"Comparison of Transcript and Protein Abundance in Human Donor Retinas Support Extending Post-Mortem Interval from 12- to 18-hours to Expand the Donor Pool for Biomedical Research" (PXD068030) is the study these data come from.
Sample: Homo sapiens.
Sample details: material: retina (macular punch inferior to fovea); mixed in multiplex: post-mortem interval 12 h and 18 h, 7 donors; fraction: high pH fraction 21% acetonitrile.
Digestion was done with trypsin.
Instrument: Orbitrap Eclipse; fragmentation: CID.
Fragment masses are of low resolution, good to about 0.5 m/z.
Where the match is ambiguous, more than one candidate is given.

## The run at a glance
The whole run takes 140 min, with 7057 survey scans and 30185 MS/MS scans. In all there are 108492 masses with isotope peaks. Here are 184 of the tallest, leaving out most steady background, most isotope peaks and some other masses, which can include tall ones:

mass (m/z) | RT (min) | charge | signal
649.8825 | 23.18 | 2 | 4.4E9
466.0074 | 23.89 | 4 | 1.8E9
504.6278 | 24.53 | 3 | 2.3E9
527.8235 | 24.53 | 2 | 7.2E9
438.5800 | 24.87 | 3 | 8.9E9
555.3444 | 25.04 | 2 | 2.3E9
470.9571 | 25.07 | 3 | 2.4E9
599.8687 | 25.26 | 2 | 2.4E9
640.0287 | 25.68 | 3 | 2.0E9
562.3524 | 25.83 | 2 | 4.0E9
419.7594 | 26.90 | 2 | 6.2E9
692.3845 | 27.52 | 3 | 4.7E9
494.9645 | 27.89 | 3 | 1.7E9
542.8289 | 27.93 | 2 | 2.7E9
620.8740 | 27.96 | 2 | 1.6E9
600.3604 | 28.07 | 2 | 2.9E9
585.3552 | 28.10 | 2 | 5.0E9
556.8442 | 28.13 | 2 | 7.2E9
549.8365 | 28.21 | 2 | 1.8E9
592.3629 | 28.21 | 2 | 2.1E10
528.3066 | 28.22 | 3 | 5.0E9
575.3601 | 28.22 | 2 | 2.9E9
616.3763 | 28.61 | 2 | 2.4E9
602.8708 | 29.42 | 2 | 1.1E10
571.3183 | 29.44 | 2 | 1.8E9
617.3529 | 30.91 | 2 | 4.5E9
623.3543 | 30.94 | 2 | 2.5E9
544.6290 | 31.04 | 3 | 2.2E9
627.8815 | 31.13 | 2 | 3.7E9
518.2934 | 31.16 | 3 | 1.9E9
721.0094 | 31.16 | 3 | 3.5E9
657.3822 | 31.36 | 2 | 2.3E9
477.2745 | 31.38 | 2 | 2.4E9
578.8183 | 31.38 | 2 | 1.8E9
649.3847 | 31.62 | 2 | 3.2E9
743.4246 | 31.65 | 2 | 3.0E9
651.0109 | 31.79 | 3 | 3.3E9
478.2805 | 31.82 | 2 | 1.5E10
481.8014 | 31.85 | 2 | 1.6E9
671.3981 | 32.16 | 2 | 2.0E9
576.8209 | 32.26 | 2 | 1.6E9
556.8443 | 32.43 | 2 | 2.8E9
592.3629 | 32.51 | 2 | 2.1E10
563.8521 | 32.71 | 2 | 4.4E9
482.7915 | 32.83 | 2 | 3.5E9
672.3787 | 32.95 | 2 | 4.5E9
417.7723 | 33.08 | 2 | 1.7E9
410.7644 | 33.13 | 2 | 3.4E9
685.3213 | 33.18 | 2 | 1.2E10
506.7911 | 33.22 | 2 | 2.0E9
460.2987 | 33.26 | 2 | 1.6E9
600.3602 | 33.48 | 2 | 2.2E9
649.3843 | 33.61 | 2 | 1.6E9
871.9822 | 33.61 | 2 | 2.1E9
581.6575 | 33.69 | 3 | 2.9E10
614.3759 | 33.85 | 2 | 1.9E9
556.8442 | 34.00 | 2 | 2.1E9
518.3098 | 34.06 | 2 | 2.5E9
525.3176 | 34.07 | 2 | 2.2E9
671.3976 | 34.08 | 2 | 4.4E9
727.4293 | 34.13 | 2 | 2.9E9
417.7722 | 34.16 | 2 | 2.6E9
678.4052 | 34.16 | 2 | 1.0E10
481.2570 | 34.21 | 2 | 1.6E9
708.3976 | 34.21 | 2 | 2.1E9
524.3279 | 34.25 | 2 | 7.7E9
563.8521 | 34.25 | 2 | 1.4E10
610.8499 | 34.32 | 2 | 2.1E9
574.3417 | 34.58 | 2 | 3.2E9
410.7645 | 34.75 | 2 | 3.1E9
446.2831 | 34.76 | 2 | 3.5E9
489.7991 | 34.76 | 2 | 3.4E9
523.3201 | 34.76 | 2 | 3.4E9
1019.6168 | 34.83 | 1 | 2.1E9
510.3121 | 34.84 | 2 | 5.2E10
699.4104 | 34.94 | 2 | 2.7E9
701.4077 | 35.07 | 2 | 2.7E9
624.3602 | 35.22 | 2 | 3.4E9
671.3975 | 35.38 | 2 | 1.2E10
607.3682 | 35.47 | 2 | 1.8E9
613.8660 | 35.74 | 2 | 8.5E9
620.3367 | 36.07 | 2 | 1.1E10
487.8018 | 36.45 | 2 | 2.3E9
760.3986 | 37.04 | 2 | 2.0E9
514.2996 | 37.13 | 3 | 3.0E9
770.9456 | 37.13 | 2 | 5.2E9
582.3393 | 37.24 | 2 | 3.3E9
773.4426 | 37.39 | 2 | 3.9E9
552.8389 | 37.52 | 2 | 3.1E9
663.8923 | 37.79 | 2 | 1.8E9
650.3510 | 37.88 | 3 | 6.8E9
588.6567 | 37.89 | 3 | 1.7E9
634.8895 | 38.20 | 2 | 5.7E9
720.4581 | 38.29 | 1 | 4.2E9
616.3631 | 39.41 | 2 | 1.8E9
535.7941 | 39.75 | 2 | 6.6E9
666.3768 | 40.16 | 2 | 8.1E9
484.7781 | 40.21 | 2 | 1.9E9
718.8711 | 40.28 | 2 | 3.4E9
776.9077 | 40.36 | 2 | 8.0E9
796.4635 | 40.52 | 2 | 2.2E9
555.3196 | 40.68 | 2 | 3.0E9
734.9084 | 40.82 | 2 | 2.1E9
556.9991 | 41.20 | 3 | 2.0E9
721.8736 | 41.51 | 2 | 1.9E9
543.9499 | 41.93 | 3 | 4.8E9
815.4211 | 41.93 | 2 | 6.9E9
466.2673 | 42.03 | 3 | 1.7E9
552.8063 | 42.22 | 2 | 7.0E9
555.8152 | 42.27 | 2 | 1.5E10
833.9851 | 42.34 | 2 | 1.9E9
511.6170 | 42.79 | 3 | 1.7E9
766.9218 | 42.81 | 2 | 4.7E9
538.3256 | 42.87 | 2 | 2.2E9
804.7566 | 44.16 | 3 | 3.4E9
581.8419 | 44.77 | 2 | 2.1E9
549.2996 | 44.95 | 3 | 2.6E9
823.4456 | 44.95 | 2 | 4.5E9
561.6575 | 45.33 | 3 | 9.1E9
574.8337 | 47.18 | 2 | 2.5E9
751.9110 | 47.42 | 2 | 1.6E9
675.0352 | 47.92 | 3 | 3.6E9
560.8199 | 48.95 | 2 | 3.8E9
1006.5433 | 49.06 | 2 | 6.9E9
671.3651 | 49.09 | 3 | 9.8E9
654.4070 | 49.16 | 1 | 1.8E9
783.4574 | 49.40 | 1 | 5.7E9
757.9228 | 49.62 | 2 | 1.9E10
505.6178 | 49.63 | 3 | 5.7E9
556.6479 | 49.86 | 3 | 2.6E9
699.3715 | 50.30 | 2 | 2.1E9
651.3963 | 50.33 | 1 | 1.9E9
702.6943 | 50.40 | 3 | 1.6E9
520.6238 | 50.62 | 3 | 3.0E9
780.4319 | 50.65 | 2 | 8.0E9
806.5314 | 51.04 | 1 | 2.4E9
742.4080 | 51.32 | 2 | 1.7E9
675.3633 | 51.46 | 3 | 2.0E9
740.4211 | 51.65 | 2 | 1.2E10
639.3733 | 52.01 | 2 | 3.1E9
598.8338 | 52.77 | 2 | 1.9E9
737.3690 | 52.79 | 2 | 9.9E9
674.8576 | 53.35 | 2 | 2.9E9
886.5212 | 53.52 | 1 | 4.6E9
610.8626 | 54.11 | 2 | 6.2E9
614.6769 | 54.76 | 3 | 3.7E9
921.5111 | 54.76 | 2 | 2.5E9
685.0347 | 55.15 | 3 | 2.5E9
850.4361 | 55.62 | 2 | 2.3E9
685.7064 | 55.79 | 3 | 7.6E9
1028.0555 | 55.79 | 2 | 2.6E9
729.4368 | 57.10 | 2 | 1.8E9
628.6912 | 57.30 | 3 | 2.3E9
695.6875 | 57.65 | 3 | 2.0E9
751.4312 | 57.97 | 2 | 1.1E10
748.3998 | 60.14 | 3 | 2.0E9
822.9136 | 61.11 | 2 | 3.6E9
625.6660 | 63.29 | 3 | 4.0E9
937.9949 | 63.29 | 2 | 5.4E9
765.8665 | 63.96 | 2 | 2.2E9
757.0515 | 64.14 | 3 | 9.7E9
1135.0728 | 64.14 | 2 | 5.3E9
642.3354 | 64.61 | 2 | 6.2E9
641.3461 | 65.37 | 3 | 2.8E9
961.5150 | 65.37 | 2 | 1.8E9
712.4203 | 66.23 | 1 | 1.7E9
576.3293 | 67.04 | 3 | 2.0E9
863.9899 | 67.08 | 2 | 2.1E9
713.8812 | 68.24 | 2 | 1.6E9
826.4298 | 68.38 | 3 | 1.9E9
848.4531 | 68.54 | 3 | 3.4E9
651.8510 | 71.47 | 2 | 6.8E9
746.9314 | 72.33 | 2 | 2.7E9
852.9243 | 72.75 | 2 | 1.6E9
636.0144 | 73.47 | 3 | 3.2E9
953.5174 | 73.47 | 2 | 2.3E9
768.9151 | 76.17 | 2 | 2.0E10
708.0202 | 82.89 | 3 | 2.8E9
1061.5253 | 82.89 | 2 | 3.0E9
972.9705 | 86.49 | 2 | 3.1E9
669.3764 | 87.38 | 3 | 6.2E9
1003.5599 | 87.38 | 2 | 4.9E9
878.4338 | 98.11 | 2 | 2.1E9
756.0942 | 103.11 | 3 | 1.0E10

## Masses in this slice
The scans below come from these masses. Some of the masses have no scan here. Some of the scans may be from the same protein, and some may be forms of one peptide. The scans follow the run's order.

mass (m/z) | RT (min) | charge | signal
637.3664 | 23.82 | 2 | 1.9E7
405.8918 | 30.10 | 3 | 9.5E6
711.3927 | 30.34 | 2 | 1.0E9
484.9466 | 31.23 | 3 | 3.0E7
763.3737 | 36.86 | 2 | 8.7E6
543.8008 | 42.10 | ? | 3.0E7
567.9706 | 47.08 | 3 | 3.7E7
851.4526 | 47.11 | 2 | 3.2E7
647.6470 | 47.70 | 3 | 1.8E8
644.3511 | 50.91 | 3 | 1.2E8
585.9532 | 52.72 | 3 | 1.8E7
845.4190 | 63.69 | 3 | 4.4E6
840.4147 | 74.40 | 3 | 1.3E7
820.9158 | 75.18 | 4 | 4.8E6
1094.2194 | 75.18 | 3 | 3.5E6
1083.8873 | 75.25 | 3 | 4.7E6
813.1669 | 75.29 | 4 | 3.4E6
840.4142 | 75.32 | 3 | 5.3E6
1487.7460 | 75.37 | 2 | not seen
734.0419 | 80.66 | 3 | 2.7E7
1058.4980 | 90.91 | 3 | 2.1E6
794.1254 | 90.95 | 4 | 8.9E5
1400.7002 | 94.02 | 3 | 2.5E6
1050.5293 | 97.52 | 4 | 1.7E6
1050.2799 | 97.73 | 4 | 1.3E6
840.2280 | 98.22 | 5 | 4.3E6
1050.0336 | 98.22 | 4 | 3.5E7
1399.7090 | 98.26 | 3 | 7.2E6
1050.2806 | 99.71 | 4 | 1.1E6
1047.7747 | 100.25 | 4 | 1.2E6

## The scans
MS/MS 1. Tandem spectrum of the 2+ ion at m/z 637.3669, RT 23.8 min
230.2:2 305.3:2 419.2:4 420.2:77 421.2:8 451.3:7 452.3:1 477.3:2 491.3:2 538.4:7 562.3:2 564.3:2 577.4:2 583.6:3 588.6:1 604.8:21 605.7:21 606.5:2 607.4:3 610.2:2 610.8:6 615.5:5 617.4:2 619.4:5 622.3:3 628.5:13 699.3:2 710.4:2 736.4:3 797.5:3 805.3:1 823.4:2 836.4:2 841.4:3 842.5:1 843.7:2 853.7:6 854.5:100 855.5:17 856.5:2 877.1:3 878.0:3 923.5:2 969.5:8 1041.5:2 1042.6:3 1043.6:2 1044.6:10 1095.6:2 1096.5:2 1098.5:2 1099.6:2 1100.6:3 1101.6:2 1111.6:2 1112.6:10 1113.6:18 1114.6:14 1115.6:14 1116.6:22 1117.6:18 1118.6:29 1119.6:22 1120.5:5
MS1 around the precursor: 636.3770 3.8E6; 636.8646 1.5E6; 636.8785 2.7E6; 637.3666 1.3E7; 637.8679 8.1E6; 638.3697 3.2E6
Ranked matches:
1. [+304.2071]-N[+0.9840]GSATSK[+304.2071] 98%
Identified fragments:
b1 420.2
b1 iso1 421.2
y1 451.3
y1 iso1 452.3
b2 477.3
y2 538.4
b3 564.3
a4 607.4
y3-NH3 622.3
precursor-H2O++ 628.5
y4 710.4
b5 736.4
y5 797.5
b6 823.4
y6-H2O 836.4
y6 854.5
y6 iso1 855.5

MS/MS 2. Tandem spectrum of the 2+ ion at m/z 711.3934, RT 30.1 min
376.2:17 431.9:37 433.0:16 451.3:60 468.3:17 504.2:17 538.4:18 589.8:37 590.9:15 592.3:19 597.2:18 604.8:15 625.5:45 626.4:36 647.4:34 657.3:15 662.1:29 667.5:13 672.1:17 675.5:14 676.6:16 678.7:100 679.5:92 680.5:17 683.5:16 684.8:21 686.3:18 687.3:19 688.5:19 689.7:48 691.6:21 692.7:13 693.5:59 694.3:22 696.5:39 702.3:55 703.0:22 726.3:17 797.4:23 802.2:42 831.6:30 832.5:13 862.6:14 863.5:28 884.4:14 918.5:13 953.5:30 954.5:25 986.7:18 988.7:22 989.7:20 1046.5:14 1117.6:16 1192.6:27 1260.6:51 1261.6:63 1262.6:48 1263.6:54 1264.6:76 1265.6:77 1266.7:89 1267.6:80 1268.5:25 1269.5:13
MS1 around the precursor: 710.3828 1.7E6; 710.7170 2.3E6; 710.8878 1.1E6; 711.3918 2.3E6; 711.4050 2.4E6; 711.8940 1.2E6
Ranked matches:
1. [+304.2071]-YEEASSK[+304.2071] 98%
Identified fragments:
y1 451.3
b1 468.3
y2 538.4
b2 597.2
y3 625.5
y4 696.5
precursor-H2O++ 702.3
b3 726.3
b4 797.4
b5 884.4
b6-H2O 953.5

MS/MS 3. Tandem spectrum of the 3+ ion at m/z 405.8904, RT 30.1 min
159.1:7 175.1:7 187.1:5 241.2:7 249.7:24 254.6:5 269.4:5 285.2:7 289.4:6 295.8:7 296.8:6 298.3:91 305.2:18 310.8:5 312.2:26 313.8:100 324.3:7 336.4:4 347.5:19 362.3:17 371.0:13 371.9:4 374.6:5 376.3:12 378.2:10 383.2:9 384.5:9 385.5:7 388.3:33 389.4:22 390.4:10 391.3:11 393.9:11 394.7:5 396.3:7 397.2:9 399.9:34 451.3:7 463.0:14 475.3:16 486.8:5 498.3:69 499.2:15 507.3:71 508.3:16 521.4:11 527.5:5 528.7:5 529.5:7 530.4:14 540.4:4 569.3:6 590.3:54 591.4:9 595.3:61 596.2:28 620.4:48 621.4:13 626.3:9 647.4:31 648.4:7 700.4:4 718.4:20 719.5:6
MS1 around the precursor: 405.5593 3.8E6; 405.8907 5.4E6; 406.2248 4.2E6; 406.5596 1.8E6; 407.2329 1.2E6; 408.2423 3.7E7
Ranked matches:
1. [+304.2071]-VADGAWHR 99%
Identified fragments:
imm. W 159.1
y1 175.1
y3++ 249.7
y4++ 285.2
y2 312.2
y5++ 313.8
b4++ 324.3
y6-H2O++ 362.3
y6++ 371.0
a1 376.3
precursor-H2O+++ 399.9
b2 475.3
y3 498.3
y3 iso1 499.2
b7++ 521.4
y4 569.3
b3 590.3
b3 iso1 591.4
y5 626.3
b4 647.4
b4 iso1 648.4
b5-H2O 700.4
b5 718.4
b5 iso1 719.5

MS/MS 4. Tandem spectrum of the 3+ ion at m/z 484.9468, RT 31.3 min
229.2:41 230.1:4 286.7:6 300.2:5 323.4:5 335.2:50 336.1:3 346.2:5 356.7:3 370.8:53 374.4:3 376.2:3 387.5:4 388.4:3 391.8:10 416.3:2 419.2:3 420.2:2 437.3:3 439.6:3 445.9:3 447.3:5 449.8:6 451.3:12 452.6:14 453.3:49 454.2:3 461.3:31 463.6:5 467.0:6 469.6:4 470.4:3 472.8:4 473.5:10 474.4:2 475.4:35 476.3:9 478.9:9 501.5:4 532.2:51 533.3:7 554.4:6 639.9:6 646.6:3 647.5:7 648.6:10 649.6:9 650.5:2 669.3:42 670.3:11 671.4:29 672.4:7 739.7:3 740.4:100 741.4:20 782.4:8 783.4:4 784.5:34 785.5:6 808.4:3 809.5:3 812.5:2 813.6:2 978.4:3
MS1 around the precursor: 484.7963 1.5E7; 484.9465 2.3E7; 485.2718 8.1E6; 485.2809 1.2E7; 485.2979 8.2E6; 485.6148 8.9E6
Ranked matches:
1. [+304.2071]-AVPVLHGEGNR 99%
Identified fragments:
y6++ 335.2
y3 346.2
b1 376.2
y7++ 391.8
a2 447.3
b6++ 461.3
b2 or y4 475.4
precursor-H2O+++ 478.9
y5 532.2
y5 iso1 533.3
b10++ 639.9
y6 669.3
y6 iso1 670.3
b4 671.4
b4 iso1 672.4
y7 782.4
y7 iso1 783.4
b5 784.5
b5 iso1 785.5
y9 978.4

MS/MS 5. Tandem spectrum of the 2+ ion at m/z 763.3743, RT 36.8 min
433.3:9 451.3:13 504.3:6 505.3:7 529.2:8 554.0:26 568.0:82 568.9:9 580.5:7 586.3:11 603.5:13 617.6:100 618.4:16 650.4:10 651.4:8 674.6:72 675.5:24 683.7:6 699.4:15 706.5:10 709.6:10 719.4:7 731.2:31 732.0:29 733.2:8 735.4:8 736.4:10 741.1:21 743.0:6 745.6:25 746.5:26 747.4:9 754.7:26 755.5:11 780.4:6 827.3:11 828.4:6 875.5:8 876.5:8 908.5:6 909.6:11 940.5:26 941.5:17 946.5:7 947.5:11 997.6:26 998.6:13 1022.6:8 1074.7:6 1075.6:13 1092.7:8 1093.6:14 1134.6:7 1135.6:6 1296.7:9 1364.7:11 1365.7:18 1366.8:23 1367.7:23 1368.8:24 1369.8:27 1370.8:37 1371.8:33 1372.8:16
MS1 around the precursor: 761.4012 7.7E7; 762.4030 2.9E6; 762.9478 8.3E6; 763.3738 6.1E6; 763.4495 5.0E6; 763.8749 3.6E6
Ranked matches:
1. [+304.2071]-YSNSALGHVNC[+57.0215] 98%
Identified fragments:
y4 529.2
b8++ 568.0
y5 586.3
b9++ 617.6
b10++ 674.6
y6 699.4
precursor-H2O++ 754.7
b5 827.3
b5 iso1 828.4
b6 940.5
b6 iso1 941.5
b7 997.6
b7 iso1 998.6
b8 1134.6
b8 iso1 1135.6

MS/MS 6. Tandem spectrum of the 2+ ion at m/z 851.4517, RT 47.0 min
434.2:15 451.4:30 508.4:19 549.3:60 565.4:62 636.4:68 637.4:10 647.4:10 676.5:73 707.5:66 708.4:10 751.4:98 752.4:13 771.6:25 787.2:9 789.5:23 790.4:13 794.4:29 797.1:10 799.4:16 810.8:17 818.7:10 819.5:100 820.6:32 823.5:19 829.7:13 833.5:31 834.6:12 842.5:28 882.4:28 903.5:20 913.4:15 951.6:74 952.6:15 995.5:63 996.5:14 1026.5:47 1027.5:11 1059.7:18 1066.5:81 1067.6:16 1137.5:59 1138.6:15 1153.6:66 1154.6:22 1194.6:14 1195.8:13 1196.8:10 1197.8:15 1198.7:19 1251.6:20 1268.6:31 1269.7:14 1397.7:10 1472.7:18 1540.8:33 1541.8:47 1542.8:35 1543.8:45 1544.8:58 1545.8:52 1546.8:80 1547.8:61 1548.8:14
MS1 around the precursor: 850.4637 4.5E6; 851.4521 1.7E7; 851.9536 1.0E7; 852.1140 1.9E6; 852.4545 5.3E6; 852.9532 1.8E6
Ranked matches:
1. [+304.2071]-EDSDMLAAGGK[+304.2071] 99%
Identified fragments:
b1 434.2
y1 451.4
y2 508.4
b2 549.3
y3 565.4
y4 636.4
y4 iso1 637.4
y5 707.5
y5 iso1 708.4
b4 751.4
b4 iso1 752.4
y6 820.6
precursor-H2O++ 842.5
b5 882.4
y7 951.6
y7 iso1 952.6
b6 995.5
b6 iso1 996.5
y8 or b7 1066.5
b8 1137.5
b8 iso1 1138.6
y9 1153.6
y9 iso1 1154.6
b9 1194.6
b10 1251.6
y10 1268.6
y10 iso1 1269.7

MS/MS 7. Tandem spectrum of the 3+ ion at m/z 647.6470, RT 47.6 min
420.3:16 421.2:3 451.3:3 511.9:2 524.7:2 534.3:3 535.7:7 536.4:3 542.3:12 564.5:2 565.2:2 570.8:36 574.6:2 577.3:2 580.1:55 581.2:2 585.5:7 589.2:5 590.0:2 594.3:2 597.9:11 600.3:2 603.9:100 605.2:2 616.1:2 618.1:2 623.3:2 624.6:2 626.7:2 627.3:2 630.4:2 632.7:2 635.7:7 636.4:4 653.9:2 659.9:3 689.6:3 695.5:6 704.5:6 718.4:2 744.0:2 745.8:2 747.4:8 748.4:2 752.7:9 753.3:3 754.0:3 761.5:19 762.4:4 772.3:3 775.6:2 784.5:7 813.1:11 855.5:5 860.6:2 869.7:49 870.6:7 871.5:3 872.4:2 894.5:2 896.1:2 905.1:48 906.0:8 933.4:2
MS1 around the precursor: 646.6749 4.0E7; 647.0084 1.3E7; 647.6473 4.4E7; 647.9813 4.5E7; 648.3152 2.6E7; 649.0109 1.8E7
Ranked matches:
1. [+304.2071]-DPTEWHVHTC[+57.0215]GLAN 99%
Identified fragments:
b1 420.3
b1 iso1 421.2
y5 534.3
b11+++ 542.3
b12+++ 580.1
y10++ 597.9
b13+++ 603.9
b4 747.4
b4 iso1 748.4
y13-H2O++ or y13-NH3++ 752.7
y13++ 761.5
y7 772.3
b10++ 784.5
b11++ 813.1
b12++ 869.7
b13++ 905.1
b5 933.4

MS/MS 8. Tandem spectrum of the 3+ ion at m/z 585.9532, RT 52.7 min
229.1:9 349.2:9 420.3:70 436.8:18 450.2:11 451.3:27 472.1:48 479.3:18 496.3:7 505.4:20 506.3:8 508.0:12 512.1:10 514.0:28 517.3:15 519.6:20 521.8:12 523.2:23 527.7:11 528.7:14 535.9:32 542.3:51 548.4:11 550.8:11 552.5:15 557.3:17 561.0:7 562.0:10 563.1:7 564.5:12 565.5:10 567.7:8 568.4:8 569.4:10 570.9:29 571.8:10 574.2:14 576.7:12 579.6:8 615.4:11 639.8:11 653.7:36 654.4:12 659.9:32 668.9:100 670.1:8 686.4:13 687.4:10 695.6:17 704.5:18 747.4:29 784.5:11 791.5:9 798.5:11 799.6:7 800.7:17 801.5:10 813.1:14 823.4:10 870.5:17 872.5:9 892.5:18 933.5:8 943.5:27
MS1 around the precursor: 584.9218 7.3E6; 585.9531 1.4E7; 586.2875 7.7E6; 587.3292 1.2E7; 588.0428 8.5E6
Compared with scan 7, this peptide measures about 185.08 Da lighter. Recurring here: scan 7's b1, b4, b5, b10++, b11++ and b11+++. Moved by the same mass, divided by the ion's charge: scan 7's y5 to 349.2 (y3 here), y10++ to 505.4 (y8++ here), y13++ to 668.9 (y11++ here).
Ranked matches:
1. [+304.2071]-DPTEWHVHTC[+57.0215]GL 99%
Identified fragments:
y3 349.2
b1 420.3
y4 450.2
y8-H2O++ 496.3
y8++ 505.4
b2 517.3
b6++ 535.9
b11+++ 542.3
y9-H2O++ 561.0
b8++ 653.7
y11-H2O++ 659.9
y11++ 668.9
y6 686.4
b9++ 704.5
b4 747.4
b10++ 784.5
b11++ 813.1
y7 823.4
b5 933.5

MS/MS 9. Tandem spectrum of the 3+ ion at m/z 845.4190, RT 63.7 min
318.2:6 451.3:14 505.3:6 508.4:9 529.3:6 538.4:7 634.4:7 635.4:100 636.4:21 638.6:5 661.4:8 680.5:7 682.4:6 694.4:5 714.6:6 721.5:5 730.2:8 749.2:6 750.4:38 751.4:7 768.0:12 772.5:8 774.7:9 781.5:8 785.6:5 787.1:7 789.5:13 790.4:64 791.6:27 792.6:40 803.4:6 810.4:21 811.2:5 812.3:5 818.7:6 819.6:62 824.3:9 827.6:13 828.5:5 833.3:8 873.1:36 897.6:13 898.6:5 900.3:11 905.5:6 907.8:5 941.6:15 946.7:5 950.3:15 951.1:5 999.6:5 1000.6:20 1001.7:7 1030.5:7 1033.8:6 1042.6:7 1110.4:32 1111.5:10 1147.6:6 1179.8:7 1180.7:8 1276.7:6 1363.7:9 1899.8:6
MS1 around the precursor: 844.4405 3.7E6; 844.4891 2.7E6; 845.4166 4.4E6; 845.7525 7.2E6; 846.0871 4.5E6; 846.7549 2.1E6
Ranked matches:
1. [+304.2071]-EAN[+0.9840]GLPIM[+15.9949]ESNC[+57.0215]FDPSK[+304.2071] 90%
Identified fragments:
y3++ 318.2
y1 451.3
b2 505.3
y6++ 529.3
y2 538.4
y3 635.4
y3 iso1 636.4
b10++ 682.4
y9++ 694.4
y4 750.4
y4 iso1 751.4
y10++ 768.0
b5-H2O 772.5
b5 790.4
b5 iso1 791.6
b12-H2O++ 810.4
b12++ 819.6
y11++ 824.3
y12++ 873.1
y5 897.6
y5 iso1 898.6
b14-H2O++ 941.6
b14++ 950.3
b7 1000.6
b7 iso1 1001.7
b8 1147.6
b9 1276.7
b10 1363.7
b14 1899.8

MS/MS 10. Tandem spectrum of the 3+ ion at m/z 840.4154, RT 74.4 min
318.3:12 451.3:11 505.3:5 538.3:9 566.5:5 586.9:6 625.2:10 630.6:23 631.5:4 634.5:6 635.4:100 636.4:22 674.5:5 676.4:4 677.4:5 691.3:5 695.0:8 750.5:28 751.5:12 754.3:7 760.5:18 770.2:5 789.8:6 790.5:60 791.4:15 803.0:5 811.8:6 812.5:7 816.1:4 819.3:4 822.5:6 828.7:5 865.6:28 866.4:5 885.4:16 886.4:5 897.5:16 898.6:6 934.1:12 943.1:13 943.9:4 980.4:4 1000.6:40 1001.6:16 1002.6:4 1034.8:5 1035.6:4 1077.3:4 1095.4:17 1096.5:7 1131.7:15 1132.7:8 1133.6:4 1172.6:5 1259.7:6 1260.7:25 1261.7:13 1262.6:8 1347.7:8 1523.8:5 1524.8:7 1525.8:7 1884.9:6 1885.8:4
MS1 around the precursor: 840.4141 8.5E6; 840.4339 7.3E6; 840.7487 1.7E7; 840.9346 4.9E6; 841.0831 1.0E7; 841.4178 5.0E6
Against scan 9, this peptide measures about 15.01 Da lighter. Recurring here: scan 9's b5, b7, y1, y2, y3, y3++, y4 and y5. Moved by the same mass, divided by the ion's charge: that scan's b10++ to 674.5, b14 to 1884.9, b14++ to 943.1, y10++ to 760.5, y12++ to 865.6.
Ranked matches:
1. [+304.2071]-EAN[+0.9840]GLPIMESN[+0.9840]C[+57.0215]FDPSK[+304.2071] 95%
Identified fragments:
y3++ 318.3
y1 451.3
b2 505.3
y2 538.3
b8++ 566.5
y7++ 586.9
y8++ 630.6
y3 635.4
y3 iso1 636.4
b10++ 674.5
b4 677.4
y9++ 695.0
y4 750.5
y4 iso1 751.5
y10++ 760.5
b5 790.5
b5 iso1 791.4
b12-H2O++ 803.0
y12++ 865.6
b13++ 885.4
y5 897.5
y5 iso1 898.6
b14-H2O++ 934.1
b14++ 943.1
b7 1000.6
b7 iso1 1001.6
b8 1131.7
b8 iso1 1132.7
y7 1172.6
y8 1259.7
b9 1260.7
b9 iso1 1261.7
b10 1347.7
b14 1884.9
b14 iso1 1885.8

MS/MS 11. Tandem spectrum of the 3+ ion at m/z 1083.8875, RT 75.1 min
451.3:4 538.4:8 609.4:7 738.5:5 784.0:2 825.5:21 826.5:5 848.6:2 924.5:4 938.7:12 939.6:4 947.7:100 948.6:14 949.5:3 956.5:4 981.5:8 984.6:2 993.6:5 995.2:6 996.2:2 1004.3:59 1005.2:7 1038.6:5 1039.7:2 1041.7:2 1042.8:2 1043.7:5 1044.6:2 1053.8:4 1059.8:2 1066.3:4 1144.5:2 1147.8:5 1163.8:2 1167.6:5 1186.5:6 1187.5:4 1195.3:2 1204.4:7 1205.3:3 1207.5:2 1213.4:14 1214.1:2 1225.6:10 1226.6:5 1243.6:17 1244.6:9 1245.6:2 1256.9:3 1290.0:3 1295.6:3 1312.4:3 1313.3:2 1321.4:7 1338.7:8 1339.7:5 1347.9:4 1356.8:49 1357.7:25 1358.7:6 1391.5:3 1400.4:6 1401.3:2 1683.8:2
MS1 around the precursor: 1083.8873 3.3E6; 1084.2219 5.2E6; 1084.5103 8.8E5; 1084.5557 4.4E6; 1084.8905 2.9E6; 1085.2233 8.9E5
Ranked matches:
1. EHEYLGNLSTVLPTEGTLQENVSEASK[+304.2071] 99%
Identified fragments:
y1 451.3
y2 538.4
y3 609.4
y4 738.5
y12++ 784.0
y5 825.5
y5 iso1 826.5
y13++ 848.6
y6 924.5
y15-H2O++ 938.7
y15++ 947.7
b8 956.5
y16++ 1004.3
y7 1038.6
y7 iso1 1039.7
y17++ 1053.8
b10 1144.5
y19++ 1147.8
b21++ 1163.8
y8 1167.6
b22++ 1213.4
b11-H2O 1225.6
b11 1243.6
b11 iso1 1244.6
y9 1295.6
b24++ 1321.4
b12-H2O 1338.7
b25++ or b12 1356.8
b26++ 1400.4
b15 1683.8

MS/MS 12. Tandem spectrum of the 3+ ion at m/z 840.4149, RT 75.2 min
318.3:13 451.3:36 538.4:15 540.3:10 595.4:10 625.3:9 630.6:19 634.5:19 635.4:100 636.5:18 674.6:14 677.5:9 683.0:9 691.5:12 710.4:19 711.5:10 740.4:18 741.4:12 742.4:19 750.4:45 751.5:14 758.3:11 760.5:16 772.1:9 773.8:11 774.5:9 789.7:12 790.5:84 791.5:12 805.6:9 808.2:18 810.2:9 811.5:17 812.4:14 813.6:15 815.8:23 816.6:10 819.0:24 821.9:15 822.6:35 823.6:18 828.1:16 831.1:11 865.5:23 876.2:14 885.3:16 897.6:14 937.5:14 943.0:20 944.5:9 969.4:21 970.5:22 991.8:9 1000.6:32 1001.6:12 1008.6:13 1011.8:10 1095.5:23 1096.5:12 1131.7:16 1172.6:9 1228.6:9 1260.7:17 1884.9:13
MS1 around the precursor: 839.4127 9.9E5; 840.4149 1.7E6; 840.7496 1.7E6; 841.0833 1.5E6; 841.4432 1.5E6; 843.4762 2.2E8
Same precursor as scan 10. The peaks in common include scan 10's y2, y3, y3++, y4, y5, y7, y10++ and y12++.
Ranked matches:
1. [+304.2071]-EAN[+0.9840]GLPIMESN[+0.9840]C[+57.0215]FDPSK[+304.2071] 95%
Identified fragments:
y3++ 318.3
y1 451.3
y2 538.4
y3 635.4
y3 iso1 636.5
b10++ 674.6
b4 677.5
y4 750.4
y4 iso1 751.5
y10++ 760.5
b5 790.5
b5 iso1 791.5
y12++ 865.5
b13++ 885.3
y5 897.6
b14++ 943.0
b15++ 991.8
b7 1000.6
b7 iso1 1001.6
b8 1131.7
y7 1172.6
b9 1260.7
b14 1884.9

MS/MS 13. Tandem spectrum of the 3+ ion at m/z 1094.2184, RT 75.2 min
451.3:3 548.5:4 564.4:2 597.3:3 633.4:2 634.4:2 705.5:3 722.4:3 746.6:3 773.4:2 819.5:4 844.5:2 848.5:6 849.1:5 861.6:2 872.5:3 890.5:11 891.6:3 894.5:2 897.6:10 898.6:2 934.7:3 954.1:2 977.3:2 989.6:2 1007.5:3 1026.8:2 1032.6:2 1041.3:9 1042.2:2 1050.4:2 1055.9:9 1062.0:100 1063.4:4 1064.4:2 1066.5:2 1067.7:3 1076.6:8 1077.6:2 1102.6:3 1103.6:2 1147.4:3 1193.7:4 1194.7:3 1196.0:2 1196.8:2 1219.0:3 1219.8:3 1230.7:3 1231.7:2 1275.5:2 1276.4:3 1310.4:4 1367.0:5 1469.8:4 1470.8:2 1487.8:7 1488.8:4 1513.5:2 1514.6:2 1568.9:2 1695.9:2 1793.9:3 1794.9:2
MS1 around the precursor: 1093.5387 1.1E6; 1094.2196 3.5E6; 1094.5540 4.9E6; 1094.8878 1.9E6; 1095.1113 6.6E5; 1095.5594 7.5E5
Ranked matches:
1. [+304.2071]-SEIANAPDGAGSLPC[+57.0215]TELPHDLS[+79.9663]LK[+304.2071] 98%
Identified fragments:
y1 451.3
y7-H3PO4++ 548.5
y2 564.4
y7++ 597.3
y3-H3PO4 633.4
b3 634.4
b4 705.5
y4-H3PO4 746.6
b5 819.5
y4 844.5
y12-H3PO4++ 848.5
y5-H3PO4 861.6
b6-H2O 872.5
b6 890.5
b6 iso1 891.6
y12++ 897.6
y17-H3PO4++ 1041.3
precursor-H3PO4+++ 1062.0
b8 1102.6
b8 iso1 1103.6
y7 1193.7
y7 iso1 1194.7
b21++ 1219.0
b10 1230.7
b23-H3PO4++ 1310.4
b24-H3PO4++ 1367.0
b13-H2O 1469.8
b13 1487.8
b13 iso1 1488.8
y12-H3PO4 1695.9
y12 1793.9
y12 iso1 1794.9

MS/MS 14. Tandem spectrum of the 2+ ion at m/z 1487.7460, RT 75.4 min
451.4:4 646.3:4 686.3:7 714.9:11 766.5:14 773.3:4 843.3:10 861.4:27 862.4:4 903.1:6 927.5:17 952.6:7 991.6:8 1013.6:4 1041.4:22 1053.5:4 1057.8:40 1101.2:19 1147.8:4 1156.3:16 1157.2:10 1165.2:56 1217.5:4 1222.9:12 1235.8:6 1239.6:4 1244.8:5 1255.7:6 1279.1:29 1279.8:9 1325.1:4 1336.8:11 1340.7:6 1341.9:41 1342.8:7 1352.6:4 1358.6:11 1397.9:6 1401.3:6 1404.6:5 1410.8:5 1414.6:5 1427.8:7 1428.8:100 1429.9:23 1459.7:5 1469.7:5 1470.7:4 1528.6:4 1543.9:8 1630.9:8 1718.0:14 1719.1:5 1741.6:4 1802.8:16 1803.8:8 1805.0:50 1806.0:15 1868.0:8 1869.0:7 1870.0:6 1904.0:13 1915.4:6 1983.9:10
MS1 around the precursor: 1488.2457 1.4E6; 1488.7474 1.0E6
Ranked matches:
1. [+42.0106]-MEDLDQSPLVSSSDSPPRPQPAFK[+304.2071] 99%
Identified fragments:
y1 451.4
b5 646.3
y4 766.5
b7-H2O 843.3
b7 861.4
b7 iso1 862.4
y14++ 903.1
y15++ 952.6
y6 991.6
b9-H2O 1053.5
y17++ 1057.8
y18++ 1101.2
y7 1147.8
y19-H2O++ 1156.3
y19++ 1165.2
y20++ 1222.9
b11-H2O 1239.6
y8 1244.8
y21++ 1279.1
y22++ 1336.8
y9 1341.9
y9 iso1 1342.8
y23++ 1401.3
y10-H2O 1410.8
b13-NH3 1414.6
y10 1428.8
y10 iso1 1429.9
b14-H2O 1528.6
y11 1543.9
y12 1630.9
y13 1718.0
y13 iso1 1719.1
y14 1805.0
y14 iso1 1806.0
y15 1904.0
b18 1983.9

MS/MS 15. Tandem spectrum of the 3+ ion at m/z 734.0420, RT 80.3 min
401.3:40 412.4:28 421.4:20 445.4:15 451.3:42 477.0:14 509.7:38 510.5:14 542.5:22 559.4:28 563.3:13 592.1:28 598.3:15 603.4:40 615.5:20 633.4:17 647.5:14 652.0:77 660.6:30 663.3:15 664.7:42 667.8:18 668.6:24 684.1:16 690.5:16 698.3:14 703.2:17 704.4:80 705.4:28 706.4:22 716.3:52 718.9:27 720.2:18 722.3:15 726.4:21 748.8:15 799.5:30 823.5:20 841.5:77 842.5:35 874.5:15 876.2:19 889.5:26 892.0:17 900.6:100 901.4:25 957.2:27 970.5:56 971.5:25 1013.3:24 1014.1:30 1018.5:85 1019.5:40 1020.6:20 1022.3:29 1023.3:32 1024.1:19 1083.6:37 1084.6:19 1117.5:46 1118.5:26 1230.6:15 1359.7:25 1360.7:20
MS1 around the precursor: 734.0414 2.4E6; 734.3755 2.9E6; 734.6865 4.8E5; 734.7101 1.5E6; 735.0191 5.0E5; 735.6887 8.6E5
Ranked matches:
1. [+304.2071]-EEYYEVLEHTSDILR 99%
Identified fragments:
y3 401.3
y7-H2O++ 412.4
y7++ 421.4
y9++ 542.5
b2 563.3
y10++ 592.1
y5 603.4
y11-H2O++ 647.5
a3 698.3
y6 704.4
y6 iso1 705.4
b3 726.4
b9++ 748.8
b10++ 799.5
y7-H2O 823.5
y7 841.5
y7 iso1 842.5
b4 889.5
b12++ 900.6
b13++ 957.2
y8 970.5
y8 iso1 971.5
b5 1018.5
b5 iso1 1019.5
y9 1083.6
y9 iso1 1084.6
b6 1117.5
b6 iso1 1118.5
b7 1230.6
b8 1359.7
b8 iso1 1360.7

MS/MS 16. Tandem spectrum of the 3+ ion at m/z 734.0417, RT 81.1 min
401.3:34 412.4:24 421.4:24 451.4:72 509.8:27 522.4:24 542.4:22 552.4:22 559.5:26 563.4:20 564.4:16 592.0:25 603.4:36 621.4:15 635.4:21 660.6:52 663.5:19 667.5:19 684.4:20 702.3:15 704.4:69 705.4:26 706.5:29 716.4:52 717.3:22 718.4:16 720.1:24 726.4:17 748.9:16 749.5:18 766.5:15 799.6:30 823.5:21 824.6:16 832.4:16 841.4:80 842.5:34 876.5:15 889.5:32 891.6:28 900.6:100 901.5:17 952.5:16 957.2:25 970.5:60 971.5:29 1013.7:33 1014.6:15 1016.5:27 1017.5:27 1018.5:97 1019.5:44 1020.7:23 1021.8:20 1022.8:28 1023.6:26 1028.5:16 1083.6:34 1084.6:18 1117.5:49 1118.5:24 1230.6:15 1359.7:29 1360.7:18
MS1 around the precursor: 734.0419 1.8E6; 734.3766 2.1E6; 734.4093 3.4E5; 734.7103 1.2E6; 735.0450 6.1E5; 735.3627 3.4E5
Same precursor as scan 15. Recurring here: scan 15's y5, y6, y7, y7++, y8, y9, y9++ and y10++.
Ranked matches:
1. [+304.2071]-EEYYEVLEHTSDILR 99%
Identified fragments:
y3 401.3
y7++ 421.4
y9++ 542.4
b2 563.4
y10++ 592.0
y5 603.4
y6 704.4
y6 iso1 705.4
b3 726.4
b9++ 748.9
b10++ 799.6
y7 841.4
y7 iso1 842.5
b4 889.5
b12-H2O++ 891.6
b12++ 900.6
y8-H2O 952.5
b13++ 957.2
y8 970.5
y8 iso1 971.5
b14++ 1013.7
b5 1018.5
b5 iso1 1019.5
y9 1083.6
y9 iso1 1084.6
b6 1117.5
b6 iso1 1118.5
b7 1230.6
b8 1359.7
b8 iso1 1360.7

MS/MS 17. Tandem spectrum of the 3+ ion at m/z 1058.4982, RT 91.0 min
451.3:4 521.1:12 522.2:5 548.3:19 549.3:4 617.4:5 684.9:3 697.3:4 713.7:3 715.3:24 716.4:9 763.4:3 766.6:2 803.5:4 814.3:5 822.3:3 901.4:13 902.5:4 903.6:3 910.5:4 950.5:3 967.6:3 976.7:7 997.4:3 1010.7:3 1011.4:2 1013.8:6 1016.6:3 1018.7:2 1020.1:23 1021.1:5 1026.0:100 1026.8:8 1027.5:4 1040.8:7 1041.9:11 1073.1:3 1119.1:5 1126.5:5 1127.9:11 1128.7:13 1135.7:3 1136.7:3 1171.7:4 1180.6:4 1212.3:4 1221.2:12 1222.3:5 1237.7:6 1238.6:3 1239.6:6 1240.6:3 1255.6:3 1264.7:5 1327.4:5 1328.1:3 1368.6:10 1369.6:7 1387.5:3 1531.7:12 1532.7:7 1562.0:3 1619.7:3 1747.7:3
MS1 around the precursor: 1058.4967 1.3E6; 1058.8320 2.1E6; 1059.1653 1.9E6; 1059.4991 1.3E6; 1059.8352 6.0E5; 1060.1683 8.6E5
Ranked matches:
1. [+304.2071]-DLTEFSELEYSEM[+15.9949]GSSFSVS[+79.9663]PK[+304.2071] 99%
Identified fragments:
y2 548.3
y2 iso1 549.3
y3-H3PO4 617.4
y3-H2O 697.3
y3 715.3
b4 763.4
y5-H3PO4 803.5
y4 814.3
y5 901.4
y5 iso1 902.5
b5 910.5
y6-H3PO4 950.5
b6 997.4
b15++ 1020.1
precursor-H3PO4+++ 1026.0
b7 1126.5
b17-H2O++ 1127.9
b18++ 1180.6
b19-H2O++ 1221.2
b8 1239.6
b8 iso1 1240.6
b20-H3PO4++ 1264.7
b9 1368.6
b9 iso1 1369.6
b10 1531.7
b10 iso1 1532.7
b12 1747.7

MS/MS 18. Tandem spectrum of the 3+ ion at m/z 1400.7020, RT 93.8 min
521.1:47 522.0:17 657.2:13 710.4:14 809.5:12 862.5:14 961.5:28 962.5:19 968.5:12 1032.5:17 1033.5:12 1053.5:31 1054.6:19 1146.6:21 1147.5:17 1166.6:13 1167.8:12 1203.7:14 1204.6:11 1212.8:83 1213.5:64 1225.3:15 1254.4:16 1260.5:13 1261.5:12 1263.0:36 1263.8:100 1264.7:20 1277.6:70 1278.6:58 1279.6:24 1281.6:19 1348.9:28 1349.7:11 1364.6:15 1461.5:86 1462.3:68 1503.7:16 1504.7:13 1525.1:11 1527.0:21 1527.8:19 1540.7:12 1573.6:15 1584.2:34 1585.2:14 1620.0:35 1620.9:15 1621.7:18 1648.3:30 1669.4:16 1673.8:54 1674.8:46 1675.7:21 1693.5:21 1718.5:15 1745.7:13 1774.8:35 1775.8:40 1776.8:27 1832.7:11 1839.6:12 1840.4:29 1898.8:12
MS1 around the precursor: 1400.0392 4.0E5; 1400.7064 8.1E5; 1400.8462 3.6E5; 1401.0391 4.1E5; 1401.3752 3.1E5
Ranked matches:
1. [+304.2071]-VTEEVVANMPEGLTPDLVQEAC[+57.0215]ESELN[+0.9840]EVTGTK[+304.2071] isolated at M+2 85%
Identified fragments:
y4 710.4
y5 809.5
b5 862.5
b6 961.5
b6 iso1 962.5
b7 1032.5
b7 iso1 1033.5
y7 1053.5
y7 iso1 1054.6
b8 1146.6
b8 iso1 1147.5
y8 1166.6
y8 iso1 1167.8
y19-H2O++ 1203.7
y19++ 1212.8
b9-NH3 1260.5
b9-NH3 iso1 1261.5
y20++ 1263.0
b9 1277.6
b9 iso1 1278.6
y10-H2O 1364.6
y24++ 1461.5
b11 1503.7
b11 iso1 1504.7
y25++ 1527.0
b26++ 1573.6
y26++ 1584.2
b27-H2O++ 1621.7
b13 1673.8
b13 iso1 1674.8
y29++ 1718.5
b14 1774.8
b14 iso1 1775.8

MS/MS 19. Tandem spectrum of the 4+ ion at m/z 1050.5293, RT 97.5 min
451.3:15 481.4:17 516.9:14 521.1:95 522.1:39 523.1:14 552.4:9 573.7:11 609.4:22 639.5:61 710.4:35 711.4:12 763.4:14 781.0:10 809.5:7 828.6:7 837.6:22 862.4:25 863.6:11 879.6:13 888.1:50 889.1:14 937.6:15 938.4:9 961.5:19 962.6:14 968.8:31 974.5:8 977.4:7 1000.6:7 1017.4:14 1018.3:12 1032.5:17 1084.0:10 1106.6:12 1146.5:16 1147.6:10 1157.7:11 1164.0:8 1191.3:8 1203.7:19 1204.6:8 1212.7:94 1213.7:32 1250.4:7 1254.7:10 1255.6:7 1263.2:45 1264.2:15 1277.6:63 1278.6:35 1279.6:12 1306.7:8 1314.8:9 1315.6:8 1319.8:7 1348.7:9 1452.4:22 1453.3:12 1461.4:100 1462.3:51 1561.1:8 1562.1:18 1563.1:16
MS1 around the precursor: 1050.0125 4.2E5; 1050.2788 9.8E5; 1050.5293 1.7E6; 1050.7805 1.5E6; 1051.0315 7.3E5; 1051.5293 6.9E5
Ranked matches:
1. [+304.2071]-VTEEVVANMPEGLTPDLVQEAC[+57.0215]ESELN[+0.9840]EVTGTK[+304.2071] isolated at M+1 85%
2. [+304.2071]-VTEEVVANMPEGLTPDLVQ[+0.9840]EAC[+57.0215]ESELNEVTGTK[+304.2071] isolated at M+1 5%
Identified fragments (top candidate):
y1 451.3
b6++ 481.4
b7++ 516.9
y2 552.4
b8++ 573.7
y3 609.4
b9++ 639.5
y4 710.4
y4 iso1 711.4
b4 763.4
b12++ 781.0
y5 809.5
b5 862.4
b5 iso1 863.6
b14++ 888.1
b6 961.5
b6 iso1 962.6
y15++ 1000.6
b7 1032.5
y17++ 1106.6
b8 1146.5
b8 iso1 1147.6
y19-H2O++ 1203.7
y19++ 1212.7
y20++ 1263.2
b9 1277.6
b9 iso1 1278.6
y21++ 1319.8
b24++ or y24-H2O++ 1452.4
y24++ 1461.4

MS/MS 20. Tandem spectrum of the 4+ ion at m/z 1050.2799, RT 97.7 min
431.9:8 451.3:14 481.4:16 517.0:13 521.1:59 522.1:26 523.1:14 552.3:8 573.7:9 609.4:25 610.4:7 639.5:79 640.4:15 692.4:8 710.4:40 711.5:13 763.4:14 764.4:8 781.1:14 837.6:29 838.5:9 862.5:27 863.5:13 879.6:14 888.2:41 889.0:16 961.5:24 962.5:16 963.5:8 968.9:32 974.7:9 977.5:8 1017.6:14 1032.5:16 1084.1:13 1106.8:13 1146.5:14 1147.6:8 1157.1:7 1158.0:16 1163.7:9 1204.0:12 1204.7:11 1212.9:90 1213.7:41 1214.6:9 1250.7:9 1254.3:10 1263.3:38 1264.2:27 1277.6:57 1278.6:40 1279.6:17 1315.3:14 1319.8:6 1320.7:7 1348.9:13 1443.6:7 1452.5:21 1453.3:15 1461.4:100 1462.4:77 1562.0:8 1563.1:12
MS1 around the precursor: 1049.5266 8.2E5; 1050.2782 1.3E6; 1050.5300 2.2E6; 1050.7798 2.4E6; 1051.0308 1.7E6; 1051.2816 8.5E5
Ranked matches:
1. [+304.2071]-VTEEVVANMPEGLTPDLVQEAC[+57.0215]ESELN[+0.9840]EVTGTK[+304.2071] 55%
2. [+304.2071]-VTEEVVANMPEGLTPDLVQ[+0.9840]EAC[+57.0215]ESELNEVTGTK[+304.2071] 15%
These differ only in where the modification sits.
Identified fragments (top candidate):
b5++ 431.9
y1 451.3
b6++ 481.4
y2 552.3
y3 609.4
y3 iso1 610.4
b9++ 639.5
y4-H2O or y10++ 692.4
y4 710.4
y4 iso1 711.5
b4 763.4
b4 iso1 764.4
b5 862.5
b5 iso1 863.5
b14++ 888.2
b6 961.5
b6 iso1 962.5
b7 1032.5
y17++ 1106.8
b8 1146.5
b8 iso1 1147.6
y19++ 1212.9
y20++ 1263.3
b9 1277.6
b9 iso1 1278.6
y21++ 1319.8
b24++ or y24-H2O++ 1452.5
y24++ 1461.4

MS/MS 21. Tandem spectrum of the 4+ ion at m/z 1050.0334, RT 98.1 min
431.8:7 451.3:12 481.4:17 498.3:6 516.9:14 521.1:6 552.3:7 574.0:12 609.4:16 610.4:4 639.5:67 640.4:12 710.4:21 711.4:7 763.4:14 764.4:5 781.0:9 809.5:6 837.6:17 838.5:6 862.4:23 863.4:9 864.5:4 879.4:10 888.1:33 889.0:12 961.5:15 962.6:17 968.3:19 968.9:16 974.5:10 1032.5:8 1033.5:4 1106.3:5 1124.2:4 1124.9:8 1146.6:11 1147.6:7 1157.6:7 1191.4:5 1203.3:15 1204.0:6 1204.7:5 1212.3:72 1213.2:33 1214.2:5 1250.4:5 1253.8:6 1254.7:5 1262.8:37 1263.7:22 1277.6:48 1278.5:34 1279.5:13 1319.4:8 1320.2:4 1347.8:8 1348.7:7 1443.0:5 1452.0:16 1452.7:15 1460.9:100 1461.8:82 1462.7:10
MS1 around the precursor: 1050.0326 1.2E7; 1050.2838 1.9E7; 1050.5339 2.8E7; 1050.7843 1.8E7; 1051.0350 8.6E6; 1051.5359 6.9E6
Ranked matches:
1. [+304.2071]-VTEEVVANMPEGLTPDLVQEAC[+57.0215]ESELNEVTGTK[+304.2071] 99%
Identified fragments:
y1 451.3
b6++ 481.4
b7++ 516.9
y2 552.3
b8++ 574.0
y3 609.4
y3 iso1 610.4
b9++ 639.5
y4 710.4
y4 iso1 711.4
b4 763.4
b4 iso1 764.4
b12++ 781.0
y5 809.5
b13++ 837.6
b5 862.4
b5 iso1 863.4
b14++ 888.1
b6 961.5
b7 1032.5
b7 iso1 1033.5
y17++ 1106.3
b8 1146.6
y19-H2O++ 1203.3
y19++ 1212.3
y20++ 1262.8
b9 1277.6
b9 iso1 1278.5
y21++ 1319.4
y22++ 1347.8
y24++ 1460.9

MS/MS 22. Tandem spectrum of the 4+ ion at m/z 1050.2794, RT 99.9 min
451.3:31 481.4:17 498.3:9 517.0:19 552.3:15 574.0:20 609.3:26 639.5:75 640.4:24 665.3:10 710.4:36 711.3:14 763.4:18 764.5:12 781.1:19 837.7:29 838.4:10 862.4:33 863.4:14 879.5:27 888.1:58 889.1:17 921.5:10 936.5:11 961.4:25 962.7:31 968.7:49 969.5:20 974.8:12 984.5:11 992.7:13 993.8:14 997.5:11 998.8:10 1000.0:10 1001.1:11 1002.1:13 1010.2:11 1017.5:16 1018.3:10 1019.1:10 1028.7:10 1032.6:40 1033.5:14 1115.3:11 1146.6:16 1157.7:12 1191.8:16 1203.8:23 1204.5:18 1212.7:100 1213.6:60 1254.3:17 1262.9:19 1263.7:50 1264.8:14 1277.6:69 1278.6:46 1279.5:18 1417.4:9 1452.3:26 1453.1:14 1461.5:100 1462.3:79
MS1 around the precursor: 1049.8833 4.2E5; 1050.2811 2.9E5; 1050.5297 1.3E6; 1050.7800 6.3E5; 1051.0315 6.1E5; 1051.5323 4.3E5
Relative to scan 21, the neutral mass is about 0.98 Da heavier. Shared peaks include scan 21's b8, b9, b14++, y1, y2, y3, y4 and y19++.
Ranked matches:
1. [+304.2071]-VTEEVVANMPEGLTPDLVQEAC[+57.0215]ESELN[+0.9840]EVTGTK[+304.2071] 60%
2. [+304.2071]-VTEEVVANMPEGLTPDLVQ[+0.9840]EAC[+57.0215]ESELNEVTGTK[+304.2071] 10%
These differ only in where the modification sits.
Identified fragments (top candidate):
y1 451.3
y2 552.3
y3 609.3
y4 710.4
y4 iso1 711.3
b4 763.4
b5 862.4
b5 iso1 863.4
b14++ 888.1
y6-NH3 921.5
y14++ or b15++ 936.5
b6 961.4
b7 1032.6
b7 iso1 1033.5
b8 1146.6
y19++ 1212.7
b9 1277.6
b9 iso1 1278.6
b24++ or y24-H2O++ 1452.3
y24++ 1461.5

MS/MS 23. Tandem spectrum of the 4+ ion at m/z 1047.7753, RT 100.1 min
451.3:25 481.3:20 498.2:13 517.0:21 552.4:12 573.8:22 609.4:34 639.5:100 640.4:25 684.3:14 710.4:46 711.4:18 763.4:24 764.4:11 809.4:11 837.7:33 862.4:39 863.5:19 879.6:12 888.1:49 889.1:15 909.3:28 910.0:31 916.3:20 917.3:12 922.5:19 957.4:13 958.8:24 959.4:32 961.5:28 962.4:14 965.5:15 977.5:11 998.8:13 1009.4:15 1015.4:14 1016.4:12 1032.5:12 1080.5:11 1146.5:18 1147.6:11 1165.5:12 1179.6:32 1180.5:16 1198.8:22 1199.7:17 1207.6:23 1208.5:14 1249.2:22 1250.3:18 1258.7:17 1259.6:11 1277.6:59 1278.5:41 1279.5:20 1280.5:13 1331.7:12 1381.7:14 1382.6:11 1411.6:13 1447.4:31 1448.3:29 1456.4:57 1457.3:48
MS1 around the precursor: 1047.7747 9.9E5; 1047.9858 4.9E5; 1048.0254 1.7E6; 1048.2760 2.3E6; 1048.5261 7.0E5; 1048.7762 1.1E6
Ranked matches:
1. [+304.2071]-VTEEVVANMPEGLTPDLVQEAC[+47.9847]ESELNEVTGTK[+304.2071] 35%
Identified fragments:
y1 451.3
y2 552.4
y3 609.4
b9++ 639.5
y4 710.4
y4 iso1 711.4
b4 763.4
b4 iso1 764.4
y5 809.4
b5 862.4
b5 iso1 863.5
b14++ 888.1
b6 961.5
b6 iso1 962.4
b7 1032.5
b8 1146.5
y8 1165.5
y19++ 1207.6
y20-H2O++ 1249.2
b9 1277.6
b9 iso1 1278.5
y10 1381.7
y10 iso1 1382.6
y24-H2O++ or b24++ 1447.4
y24++ 1456.4

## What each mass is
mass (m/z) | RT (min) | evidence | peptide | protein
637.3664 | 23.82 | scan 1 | [+304.2071]-N[+0.9840]GSATSK[+304.2071] | RTN4
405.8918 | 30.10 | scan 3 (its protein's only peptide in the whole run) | [+304.2071]-VADGAWHR | CRB2 (rests on one peptide)
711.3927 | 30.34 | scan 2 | [+304.2071]-YEEASSK[+304.2071] | AIPL1
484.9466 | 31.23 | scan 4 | [+304.2071]-AVPVLHGEGNR | AIPL1
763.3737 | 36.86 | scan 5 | [+304.2071]-YSNSALGHVNC[+57.0215] | RTN4
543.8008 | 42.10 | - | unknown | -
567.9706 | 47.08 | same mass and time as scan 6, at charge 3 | [+304.2071]-EDSDMLAAGGK[+304.2071] | RTN4
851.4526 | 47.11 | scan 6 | [+304.2071]-EDSDMLAAGGK[+304.2071] | RTN4
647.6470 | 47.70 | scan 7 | [+304.2071]-DPTEWHVHTC[+57.0215]GLAN | AIPL1
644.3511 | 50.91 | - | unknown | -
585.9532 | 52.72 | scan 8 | [+304.2071]-DPTEWHVHTC[+57.0215]GL | AIPL1
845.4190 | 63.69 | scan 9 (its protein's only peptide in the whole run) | [+304.2071]-EAN[+0.9840]GLPIM[+15.9949]ESNC[+57.0215]FDPSK[+304.2071] | NDUFB11 (rests on one peptide)
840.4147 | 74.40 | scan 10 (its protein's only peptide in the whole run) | [+304.2071]-EAN[+0.9840]GLPIMESN[+0.9840]C[+57.0215]FDPSK[+304.2071] | NDUFB11 (rests on one peptide)
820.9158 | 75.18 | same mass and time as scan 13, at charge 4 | [+304.2071]-SEIANAPDGAGSLPC[+57.0215]TELPHDLS[+79.9663]LK[+304.2071] | RTN4
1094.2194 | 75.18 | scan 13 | [+304.2071]-SEIANAPDGAGSLPC[+57.0215]TELPHDLS[+79.9663]LK[+304.2071] | RTN4
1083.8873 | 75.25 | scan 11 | EHEYLGNLSTVLPTEGTLQENVSEASK[+304.2071] | RTN4
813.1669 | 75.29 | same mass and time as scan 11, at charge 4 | EHEYLGNLSTVLPTEGTLQENVSEASK[+304.2071] | RTN4
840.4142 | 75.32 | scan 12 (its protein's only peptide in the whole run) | [+304.2071]-EAN[+0.9840]GLPIMESN[+0.9840]C[+57.0215]FDPSK[+304.2071] | NDUFB11 (rests on one peptide)
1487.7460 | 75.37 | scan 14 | [+42.0106]-MEDLDQSPLVSSSDSPPRPQPAFK[+304.2071] | RTN4
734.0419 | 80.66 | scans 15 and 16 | [+304.2071]-EEYYEVLEHTSDILR | AIPL1
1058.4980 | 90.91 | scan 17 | [+304.2071]-DLTEFSELEYSEM[+15.9949]GSSFSVS[+79.9663]PK[+304.2071] | RTN4
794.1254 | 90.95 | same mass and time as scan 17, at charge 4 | [+304.2071]-DLTEFSELEYSEM[+15.9949]GSSFSVS[+79.9663]PK[+304.2071] | RTN4
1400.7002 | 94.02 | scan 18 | [+304.2071]-VTEEVVANMPEGLTPDLVQEAC[+57.0215]ESELN[+0.9840]EVTGTK[+304.2071] isolated at M+2 | RTN4
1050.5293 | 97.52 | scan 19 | [+304.2071]-VTEEVVANMPEGLTPDLVQEAC[+57.0215]ESELN[+0.9840]EVTGTK[+304.2071] isolated at M+1 | RTN4
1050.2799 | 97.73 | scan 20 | [+304.2071]-VTEEVVANMPEGLTPDLVQEAC[+57.0215]ESELN[+0.9840]EVTGTK[+304.2071] (uncertain) | RTN4, if the peptide is right
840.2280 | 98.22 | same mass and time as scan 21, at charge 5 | [+304.2071]-VTEEVVANMPEGLTPDLVQEAC[+57.0215]ESELNEVTGTK[+304.2071] | RTN4
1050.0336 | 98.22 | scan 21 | [+304.2071]-VTEEVVANMPEGLTPDLVQEAC[+57.0215]ESELNEVTGTK[+304.2071] | RTN4
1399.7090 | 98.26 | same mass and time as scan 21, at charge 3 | [+304.2071]-VTEEVVANMPEGLTPDLVQEAC[+57.0215]ESELNEVTGTK[+304.2071] | RTN4
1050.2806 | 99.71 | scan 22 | [+304.2071]-VTEEVVANMPEGLTPDLVQEAC[+57.0215]ESELN[+0.9840]EVTGTK[+304.2071] (uncertain) | RTN4, if the peptide is right
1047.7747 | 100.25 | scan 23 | [+304.2071]-VTEEVVANMPEGLTPDLVQEAC[+47.9847]ESELNEVTGTK[+304.2071] (only a guess) | RTN4, if the peptide is right

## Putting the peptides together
- Scans 1, 5, 6, 11, 13, 14, 17, 18, 19 and 21: 8 peptides of Reticulon-4 (RTN4, Q9NQC3). These scans cover residues 1-24, 248-274, 288-309, 401-411, 538-570, 898-922, 941-947 and 1091-1101 of its 1192 residues. Scans 20, 22 and 23 may belong here too.
- Scans 2, 4, 7, 8, 15 and 16: 5 peptides of Aryl-hydrocarbon-interacting protein-like 1 (AIPL1, Q9NZN9). These scans cover residues 112-125, 177-187, 194-200 and 244-258 of its 384 residues.